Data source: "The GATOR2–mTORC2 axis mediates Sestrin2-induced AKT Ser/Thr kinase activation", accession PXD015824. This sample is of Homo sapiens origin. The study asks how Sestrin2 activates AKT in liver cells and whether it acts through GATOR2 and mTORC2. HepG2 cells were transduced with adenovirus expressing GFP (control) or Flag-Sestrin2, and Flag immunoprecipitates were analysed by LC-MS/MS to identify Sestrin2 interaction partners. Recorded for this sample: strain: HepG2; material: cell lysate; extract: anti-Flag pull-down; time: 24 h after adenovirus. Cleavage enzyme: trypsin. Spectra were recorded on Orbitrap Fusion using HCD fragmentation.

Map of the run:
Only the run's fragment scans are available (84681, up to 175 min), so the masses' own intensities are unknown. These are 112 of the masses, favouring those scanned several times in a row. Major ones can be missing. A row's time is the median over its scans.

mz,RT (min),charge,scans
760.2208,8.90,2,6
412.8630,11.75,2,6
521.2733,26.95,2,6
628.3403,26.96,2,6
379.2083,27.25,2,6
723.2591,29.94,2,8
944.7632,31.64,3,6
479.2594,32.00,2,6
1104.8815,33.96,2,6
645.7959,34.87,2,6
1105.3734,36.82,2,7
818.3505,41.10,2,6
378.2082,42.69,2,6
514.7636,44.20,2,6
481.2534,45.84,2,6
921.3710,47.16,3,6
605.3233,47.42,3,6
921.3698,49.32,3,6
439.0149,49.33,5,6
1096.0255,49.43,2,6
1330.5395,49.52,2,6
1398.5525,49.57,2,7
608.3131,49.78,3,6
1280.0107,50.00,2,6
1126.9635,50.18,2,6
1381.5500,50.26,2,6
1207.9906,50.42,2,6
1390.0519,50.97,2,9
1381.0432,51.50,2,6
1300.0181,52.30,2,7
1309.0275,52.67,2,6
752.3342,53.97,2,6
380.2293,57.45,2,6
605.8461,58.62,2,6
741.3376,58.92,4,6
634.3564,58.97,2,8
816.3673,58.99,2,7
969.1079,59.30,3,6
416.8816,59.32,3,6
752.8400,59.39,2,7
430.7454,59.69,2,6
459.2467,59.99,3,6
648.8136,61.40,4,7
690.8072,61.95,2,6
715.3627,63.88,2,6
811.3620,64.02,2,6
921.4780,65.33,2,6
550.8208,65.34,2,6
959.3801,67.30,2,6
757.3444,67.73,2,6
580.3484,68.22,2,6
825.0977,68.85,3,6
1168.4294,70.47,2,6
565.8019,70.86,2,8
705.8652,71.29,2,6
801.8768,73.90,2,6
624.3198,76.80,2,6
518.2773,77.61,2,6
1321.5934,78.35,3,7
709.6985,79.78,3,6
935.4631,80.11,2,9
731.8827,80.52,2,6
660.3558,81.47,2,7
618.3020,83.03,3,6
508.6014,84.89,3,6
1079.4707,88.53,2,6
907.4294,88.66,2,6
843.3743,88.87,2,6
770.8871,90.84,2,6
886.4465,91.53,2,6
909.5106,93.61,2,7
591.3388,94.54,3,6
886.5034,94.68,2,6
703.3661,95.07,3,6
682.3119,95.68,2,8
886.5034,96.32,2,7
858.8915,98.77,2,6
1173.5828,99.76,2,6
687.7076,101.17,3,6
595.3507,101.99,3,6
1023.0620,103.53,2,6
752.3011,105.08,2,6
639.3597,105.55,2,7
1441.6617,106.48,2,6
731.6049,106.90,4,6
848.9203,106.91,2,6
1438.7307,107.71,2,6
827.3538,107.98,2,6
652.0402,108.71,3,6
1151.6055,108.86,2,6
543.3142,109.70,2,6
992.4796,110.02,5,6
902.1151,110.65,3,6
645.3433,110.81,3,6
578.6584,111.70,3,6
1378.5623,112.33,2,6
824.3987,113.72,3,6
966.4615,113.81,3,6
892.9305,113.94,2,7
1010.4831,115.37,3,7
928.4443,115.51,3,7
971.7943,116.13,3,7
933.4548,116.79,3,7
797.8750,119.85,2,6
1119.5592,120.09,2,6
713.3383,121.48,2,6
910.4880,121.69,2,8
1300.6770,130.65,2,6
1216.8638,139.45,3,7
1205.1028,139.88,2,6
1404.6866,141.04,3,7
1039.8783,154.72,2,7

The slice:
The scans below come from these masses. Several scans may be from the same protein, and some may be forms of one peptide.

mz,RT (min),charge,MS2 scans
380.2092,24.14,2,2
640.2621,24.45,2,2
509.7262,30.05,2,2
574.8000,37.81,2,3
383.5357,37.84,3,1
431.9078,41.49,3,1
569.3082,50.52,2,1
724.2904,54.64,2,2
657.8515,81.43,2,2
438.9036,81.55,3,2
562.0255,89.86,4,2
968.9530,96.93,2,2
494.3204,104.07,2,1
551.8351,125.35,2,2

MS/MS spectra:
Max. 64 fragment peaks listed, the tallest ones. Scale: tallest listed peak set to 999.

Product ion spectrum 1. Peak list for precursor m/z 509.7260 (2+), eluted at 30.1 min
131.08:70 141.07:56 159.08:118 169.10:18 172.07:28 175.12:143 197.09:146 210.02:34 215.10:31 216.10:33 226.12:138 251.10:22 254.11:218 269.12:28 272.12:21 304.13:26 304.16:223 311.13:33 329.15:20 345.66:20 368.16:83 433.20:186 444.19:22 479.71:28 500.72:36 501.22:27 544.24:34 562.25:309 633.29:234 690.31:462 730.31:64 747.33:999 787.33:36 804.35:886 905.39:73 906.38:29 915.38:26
Peptide matches: {"[Acetyl]-ATGGGAEEER": "99%"}
Peak identities: 747.33 -> y7, 804.35 -> y8, 690.31 -> y6, 562.25 -> y4, 633.29 -> y5, 304.16 -> y2, 254.11 -> b3-H2O, 433.20 -> y3, 197.09 -> b2-H2O, 175.12 -> y1, 159.08 -> internal-TG, 368.16 -> b5-H2O, 905.39 -> y9, 131.08 -> internal-TG-CO, 730.31 -> y7-NH3, 141.07 -> internal-TG-H2O, 500.72 -> p-H2O^2+, 787.33 -> y8-NH3, 544.24 -> y4-H2O, 216.10 -> internal-TGG, 311.13 -> b4-H2O, 215.10 -> b2, 172.07 -> internal-GGG, 501.22 -> p-NH3^2+, 444.19 -> y9-H2O^2+, 272.12 -> b3, 345.66 -> y6^2+, 329.15 -> b4

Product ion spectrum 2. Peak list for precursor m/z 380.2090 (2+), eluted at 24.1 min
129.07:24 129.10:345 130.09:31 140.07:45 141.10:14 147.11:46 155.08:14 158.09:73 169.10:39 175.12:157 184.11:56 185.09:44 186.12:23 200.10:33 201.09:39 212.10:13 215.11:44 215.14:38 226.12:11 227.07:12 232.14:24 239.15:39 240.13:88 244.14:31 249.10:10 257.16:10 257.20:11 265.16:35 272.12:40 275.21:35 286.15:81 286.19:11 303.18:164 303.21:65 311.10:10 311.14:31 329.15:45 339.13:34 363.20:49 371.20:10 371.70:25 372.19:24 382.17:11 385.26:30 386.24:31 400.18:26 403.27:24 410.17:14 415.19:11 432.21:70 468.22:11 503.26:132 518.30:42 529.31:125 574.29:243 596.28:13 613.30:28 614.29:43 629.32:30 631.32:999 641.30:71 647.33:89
Peptide matches: {"KGAAEAGR": "99%"}
Peak identities: 631.32 -> y7, 574.29 -> y6, 303.18 -> y3, 175.12 -> y1, 503.26 -> y5, 240.13 -> b3-NH3, 286.15 -> y3-NH3, 158.09 -> y1-NH3, 329.15 -> internal-GAAE, 215.11 -> y2-NH3, 614.29 -> y7-NH3, 272.12 -> internal-AAE, 169.10 -> b2-NH3, 201.09 -> internal-AE, 239.15 -> b3-H2O, 200.10 -> internal-GAA, 613.30 -> y7-H2O, 371.70 -> p-NH3^2+, 232.14 -> y2, 129.07 -> internal-GA, 186.12 -> b2, 415.19 -> y4-NH3, 257.16 -> b3, 371.20 -> p-H2O^2+

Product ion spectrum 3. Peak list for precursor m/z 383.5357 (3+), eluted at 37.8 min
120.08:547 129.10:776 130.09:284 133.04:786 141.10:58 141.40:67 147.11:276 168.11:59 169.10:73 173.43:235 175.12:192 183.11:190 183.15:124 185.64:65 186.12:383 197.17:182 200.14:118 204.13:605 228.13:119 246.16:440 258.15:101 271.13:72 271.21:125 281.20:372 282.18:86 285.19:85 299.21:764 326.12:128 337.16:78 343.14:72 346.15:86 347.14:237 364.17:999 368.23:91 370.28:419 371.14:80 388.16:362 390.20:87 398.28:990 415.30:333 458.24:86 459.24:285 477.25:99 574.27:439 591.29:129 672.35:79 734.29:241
Peptide matches: {"KGIVC[Carbamidomethyl]NLC[Carbamidomethyl]GK": "99%"}
Peak identities: 364.17 -> y3, 398.28 -> b4, 133.04 -> C(cam) immonium, 129.10 -> y1-H2O, 299.21 -> b3, 204.13 -> y2, 574.27 -> y5-NH3, 370.28 -> a4, 186.12 -> b2, 281.20 -> b3-H2O, 388.16 -> internal-C[Carbamidomethyl]NL, 459.24 -> y4-H2O, 130.09 -> y1-NH3, 147.11 -> y1, 734.29 -> y6-NH3, 347.14 -> y3-NH3, 591.29 -> y5, 271.21 -> a3, 228.13 -> internal-NL, 200.14 -> internal-NL-CO, 477.25 -> y4, 346.15 -> y3-H2O, 282.18 -> b3-NH3, 672.35 -> b6, 169.10 -> b2-NH3, 168.11 -> b2-H2O, 141.10 -> b3-H2O^2+

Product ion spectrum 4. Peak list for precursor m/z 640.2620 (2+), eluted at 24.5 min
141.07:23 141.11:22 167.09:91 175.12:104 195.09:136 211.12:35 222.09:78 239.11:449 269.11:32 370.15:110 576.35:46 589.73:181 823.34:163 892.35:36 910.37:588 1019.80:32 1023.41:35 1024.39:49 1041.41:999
Peptide matches: {"THMSGSC[Carbamidomethyl]TQDR": "99%"}
Peak identities: 1041.41 -> y9, 910.37 -> y8, 239.11 -> b2, 589.73 -> y10^2+, 823.34 -> y7, 370.15 -> b3, 175.12 -> y1, 1024.39 -> y9-NH3, 892.35 -> y8-H2O, 211.12 -> a2, 1023.41 -> y9-H2O, 269.11 -> internal-HM

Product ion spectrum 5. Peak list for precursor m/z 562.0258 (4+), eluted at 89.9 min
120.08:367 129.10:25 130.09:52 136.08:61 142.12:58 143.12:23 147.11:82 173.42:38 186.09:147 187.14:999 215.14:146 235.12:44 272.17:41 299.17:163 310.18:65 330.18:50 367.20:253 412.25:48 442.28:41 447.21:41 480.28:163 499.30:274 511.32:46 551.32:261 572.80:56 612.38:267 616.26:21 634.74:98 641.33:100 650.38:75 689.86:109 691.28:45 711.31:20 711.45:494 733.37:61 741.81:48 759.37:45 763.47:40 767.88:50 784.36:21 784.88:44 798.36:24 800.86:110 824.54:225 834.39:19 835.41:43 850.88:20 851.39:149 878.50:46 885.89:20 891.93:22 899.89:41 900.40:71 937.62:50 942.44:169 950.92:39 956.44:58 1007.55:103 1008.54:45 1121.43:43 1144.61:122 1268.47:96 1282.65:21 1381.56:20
Peptide matches: no confident match

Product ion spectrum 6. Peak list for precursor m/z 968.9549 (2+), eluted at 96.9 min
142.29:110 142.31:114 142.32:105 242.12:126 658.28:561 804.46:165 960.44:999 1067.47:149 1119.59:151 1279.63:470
Peptide matches: {"REQEDC[Carbamidomethyl]WENFVVLGR": "60%", "none of these": "40%"}
Peak identities: 960.44 -> p-NH3^2+, 658.28 -> b5, 1279.63 -> y10, 804.46 -> y7, 1119.59 -> y9

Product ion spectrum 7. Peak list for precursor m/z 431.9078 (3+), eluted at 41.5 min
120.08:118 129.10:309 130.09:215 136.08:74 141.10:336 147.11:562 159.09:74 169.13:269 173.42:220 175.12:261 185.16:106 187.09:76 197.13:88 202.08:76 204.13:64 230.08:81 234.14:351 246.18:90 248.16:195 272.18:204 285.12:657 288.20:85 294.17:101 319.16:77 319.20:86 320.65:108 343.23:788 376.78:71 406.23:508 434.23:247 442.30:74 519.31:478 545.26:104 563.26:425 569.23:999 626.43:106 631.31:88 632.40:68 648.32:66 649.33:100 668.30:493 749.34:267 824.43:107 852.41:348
Peptide matches: {"RHC[Carbamidomethyl]DVLAVPVK": "99%"}
Peak identities: 569.23 -> b4, 343.23 -> y3, 285.12 -> b4^2+, 147.11 -> y1, 668.30 -> b5, 852.41 -> b7, 129.10 -> y1-H2O, 169.13 -> internal-VP-CO, 130.09 -> y1-NH3, 626.43 -> y6, 294.17 -> b2, 246.18 -> y2, 197.13 -> internal-VP, 442.30 -> y4

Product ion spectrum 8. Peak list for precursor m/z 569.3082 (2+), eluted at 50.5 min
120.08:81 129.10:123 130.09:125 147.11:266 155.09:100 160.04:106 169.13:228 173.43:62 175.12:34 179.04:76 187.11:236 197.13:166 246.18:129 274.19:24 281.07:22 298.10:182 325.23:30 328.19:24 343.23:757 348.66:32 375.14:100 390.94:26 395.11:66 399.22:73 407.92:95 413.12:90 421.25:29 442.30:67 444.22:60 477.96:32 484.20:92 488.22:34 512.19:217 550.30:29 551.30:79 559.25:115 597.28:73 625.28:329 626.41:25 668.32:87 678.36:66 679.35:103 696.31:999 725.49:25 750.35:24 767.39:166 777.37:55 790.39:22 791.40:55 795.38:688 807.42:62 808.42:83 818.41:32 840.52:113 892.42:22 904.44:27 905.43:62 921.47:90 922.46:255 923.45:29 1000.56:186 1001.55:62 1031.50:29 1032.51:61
Against scan 7, this peptide measures about 156.10 Da lighter. Shared peaks include that scan's y1, y2, y3 and y4. Shifted by that mass: that scan's b4 to 413.12 (b3 here), b5 to 512.19 (b4 here), b7 to 696.31 (b6 here).
Peptide matches: {"HC[Carbamidomethyl]DVLAVPVK": "99%"}
Peak identities: 696.31 -> b6, 343.23 -> y3, 795.38 -> b7, 625.28 -> b5, 147.11 -> y1, 169.13 -> internal-VP-CO, 512.19 -> b4, 1000.56 -> y9, 298.10 -> b2, 767.39 -> a7, 197.13 -> internal-VP, 246.18 -> y2, 130.09 -> y1-NH3, 129.10 -> y1-H2O, 840.52 -> y8, 375.14 -> internal-C[Carbamidomethyl]DV, 484.20 -> a4, 413.12 -> b3, 668.32 -> a6, 399.22 -> internal-DVLA, 442.30 -> y4, 395.11 -> b3-H2O, 777.37 -> b7-H2O, 488.22 -> internal-C[Carbamidomethyl]DVL, 348.66 -> b6^2+, 325.23 -> y3-H2O, 725.49 -> y7, 328.19 -> internal-DVL

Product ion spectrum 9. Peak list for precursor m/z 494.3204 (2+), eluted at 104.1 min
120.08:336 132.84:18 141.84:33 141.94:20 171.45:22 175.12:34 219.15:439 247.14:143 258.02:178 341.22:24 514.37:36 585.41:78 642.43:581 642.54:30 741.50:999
Peptide matches: {"FVVGALILR": "99%"}
Peak identities: 741.50 -> y7, 642.43 -> y6, 219.15 -> a2, 120.08 -> F immonium, 247.14 -> b2, 585.41 -> y5, 514.37 -> y4, 175.12 -> y1, 341.22 -> internal-VGAL

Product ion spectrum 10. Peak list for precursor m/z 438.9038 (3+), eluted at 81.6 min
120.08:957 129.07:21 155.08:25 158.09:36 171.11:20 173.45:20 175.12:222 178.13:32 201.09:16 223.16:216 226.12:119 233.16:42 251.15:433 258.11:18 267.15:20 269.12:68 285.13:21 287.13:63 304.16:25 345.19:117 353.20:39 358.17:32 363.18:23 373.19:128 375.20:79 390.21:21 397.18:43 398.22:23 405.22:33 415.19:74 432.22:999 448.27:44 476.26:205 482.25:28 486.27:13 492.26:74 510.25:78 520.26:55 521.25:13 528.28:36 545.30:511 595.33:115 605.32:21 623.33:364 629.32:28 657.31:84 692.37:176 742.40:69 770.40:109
Peptide matches: {"HLPGAFFLGAER": "99%"}
Peak identities: 432.22 -> y4, 120.08 -> F immonium, 545.30 -> y5, 251.15 -> b2, 623.33 -> b6, 175.12 -> y1, 223.16 -> a2, 476.26 -> b5, 692.37 -> y6, 373.19 -> internal-PGAF, 226.12 -> internal-PGA, 595.33 -> a6, 770.40 -> b7, 375.20 -> y3, 415.19 -> y4-NH3, 742.40 -> a7, 287.13 -> y2-NH3, 520.26 -> internal-PGAFF, 448.27 -> a5, 528.28 -> y5-NH3, 158.09 -> y1-NH3, 405.22 -> b4, 358.17 -> y3-NH3, 155.08 -> internal-PG, 304.16 -> y2, 605.32 -> b6-H2O, 129.07 -> internal-GA, 171.11 -> internal-LG, 258.11 -> internal-GAE, 201.09 -> internal-AE

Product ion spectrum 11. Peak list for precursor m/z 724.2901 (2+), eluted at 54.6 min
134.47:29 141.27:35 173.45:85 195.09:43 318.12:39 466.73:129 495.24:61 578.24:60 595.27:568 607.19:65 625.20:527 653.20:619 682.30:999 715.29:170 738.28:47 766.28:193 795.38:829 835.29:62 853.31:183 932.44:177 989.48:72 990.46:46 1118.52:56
Peptide matches: {"C[Pyro-carbamidomethyl]GEEGHLSPYC[Carbamidomethyl]R": "70%", "none of these": "30%"}
Peak identities: 682.30 -> y5, 795.38 -> y6, 653.20 -> b6, 595.27 -> y4, 625.20 -> a6, 766.28 -> b7, 853.31 -> b8, 932.44 -> y7, 715.29 -> p-H2O^2+, 466.73 -> y7^2+, 989.48 -> y8, 835.29 -> b8-H2O, 495.24 -> y8^2+, 578.24 -> y4-NH3, 1118.52 -> y9, 195.09 -> internal-GH, 318.12 -> y2-NH3

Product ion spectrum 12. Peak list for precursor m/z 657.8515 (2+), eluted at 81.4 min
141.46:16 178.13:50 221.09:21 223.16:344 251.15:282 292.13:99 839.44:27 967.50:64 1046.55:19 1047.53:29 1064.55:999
Peptide matches: {"HLPGAFFLGAER": "90%"}
Peak identities: 1064.55 -> y10, 223.16 -> a2, 251.15 -> b2, 967.50 -> y9, 1047.53 -> y10-NH3, 839.44 -> y7, 1046.55 -> y10-H2O

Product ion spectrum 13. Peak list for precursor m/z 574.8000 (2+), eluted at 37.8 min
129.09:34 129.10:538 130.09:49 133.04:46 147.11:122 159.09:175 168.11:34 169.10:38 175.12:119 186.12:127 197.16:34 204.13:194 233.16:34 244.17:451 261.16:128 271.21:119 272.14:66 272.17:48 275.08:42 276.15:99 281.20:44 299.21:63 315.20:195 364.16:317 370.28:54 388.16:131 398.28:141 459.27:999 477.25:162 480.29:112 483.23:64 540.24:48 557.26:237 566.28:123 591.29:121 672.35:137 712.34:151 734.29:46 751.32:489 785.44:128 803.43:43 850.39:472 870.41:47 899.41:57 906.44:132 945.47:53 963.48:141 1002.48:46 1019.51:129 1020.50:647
The same neutral mass as scan 3, at another charge and at about the same time. Recurring here: scan 3's b3, b4, b6, y1, y2, y3, y4 and y5.
Peptide matches: {"KGIVC[Carbamidomethyl]NLC[Carbamidomethyl]GK": "99%"}
Peak identities: 1020.50 -> y9, 129.10 -> y1-H2O, 751.32 -> y6, 850.39 -> y7, 364.16 -> y3, 204.13 -> y2, 477.25 -> y4, 398.28 -> b4, 963.48 -> y8, 672.35 -> b6, 388.16 -> internal-C[Carbamidomethyl]NL, 785.44 -> b7, 186.12 -> b2, 566.28 -> p-NH3^2+, 147.11 -> y1, 591.29 -> y5, 271.21 -> a3, 299.21 -> b3, 370.28 -> a4, 945.47 -> b8, 130.09 -> y1-NH3, 1002.48 -> b9, 734.29 -> y6-NH3, 133.04 -> C(cam) immonium, 281.20 -> b3-H2O, 275.08 -> internal-C[Carbamidomethyl]N, 169.10 -> b2-NH3, 168.11 -> b2-H2O

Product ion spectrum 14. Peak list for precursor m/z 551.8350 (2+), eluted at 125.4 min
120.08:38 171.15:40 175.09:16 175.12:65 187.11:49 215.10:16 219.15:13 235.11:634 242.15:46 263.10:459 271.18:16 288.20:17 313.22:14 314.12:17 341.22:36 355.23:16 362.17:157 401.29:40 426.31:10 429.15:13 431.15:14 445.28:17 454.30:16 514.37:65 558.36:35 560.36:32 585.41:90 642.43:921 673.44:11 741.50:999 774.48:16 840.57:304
Compared with scan 9, the neutral mass is about 115.03 Da heavier. Shared peaks include scan 9's y1, y4, y5, y6 and y7. Moved by the same mass: scan 9's b2 to 362.17 (b3 here).
Peptide matches: {"DFVVGALILR": "99%"}
Peak identities: 741.50 -> y7, 642.43 -> y6, 235.11 -> a2, 263.10 -> b2, 840.57 -> y8, 362.17 -> b3, 585.41 -> y5, 514.37 -> y4, 175.12 -> y1, 242.15 -> internal-GAL, 401.29 -> y3, 120.08 -> F immonium, 341.22 -> internal-VGAL, 288.20 -> y2, 271.18 -> y2-NH3, 355.23 -> internal-GALI

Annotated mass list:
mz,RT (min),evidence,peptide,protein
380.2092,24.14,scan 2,KGAAEAGR,ZCCHC3
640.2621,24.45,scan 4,THMSGSC[Carbamidomethyl]TQDR,ZCCHC3
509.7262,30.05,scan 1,[Acetyl]-ATGGGAEEER,ZCCHC3
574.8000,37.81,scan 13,KGIVC[Carbamidomethyl]NLC[Carbamidomethyl]GK,ZCCHC3
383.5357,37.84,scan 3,KGIVC[Carbamidomethyl]NLC[Carbamidomethyl]GK,ZCCHC3
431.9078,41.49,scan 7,RHC[Carbamidomethyl]DVLAVPVK,ZCCHC3
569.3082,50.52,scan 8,HC[Carbamidomethyl]DVLAVPVK,ZCCHC3
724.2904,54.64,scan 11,C[Pyro-carbamidomethyl]GEEGHLSPYC[Carbamidomethyl]R (uncertain),"ZCCHC3, if the peptide is right"
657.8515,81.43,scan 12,HLPGAFFLGAER,ZCCHC3
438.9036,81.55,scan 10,HLPGAFFLGAER,ZCCHC3
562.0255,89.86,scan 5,unknown,-
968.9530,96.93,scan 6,REQEDC[Carbamidomethyl]WENFVVLGR (uncertain),"ZCCHC3, if the peptide is right"
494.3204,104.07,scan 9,FVVGALILR,ZCCHC3
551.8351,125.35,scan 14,DFVVGALILR,ZCCHC3

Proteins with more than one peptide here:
- Scans 1, 2, 3, 4, 7, 8, 9, 10, 12, 13 and 14: 9 peptides of Zinc finger CCHC domain-containing protein 3 (ZCCHC3, Q9NUD5). These scans cover residues 2-11, 115-122, 182-191, 275-285, 312-323, 342-352 and 368-377 of its 403 residues. Scans 6 and 11 may belong here too.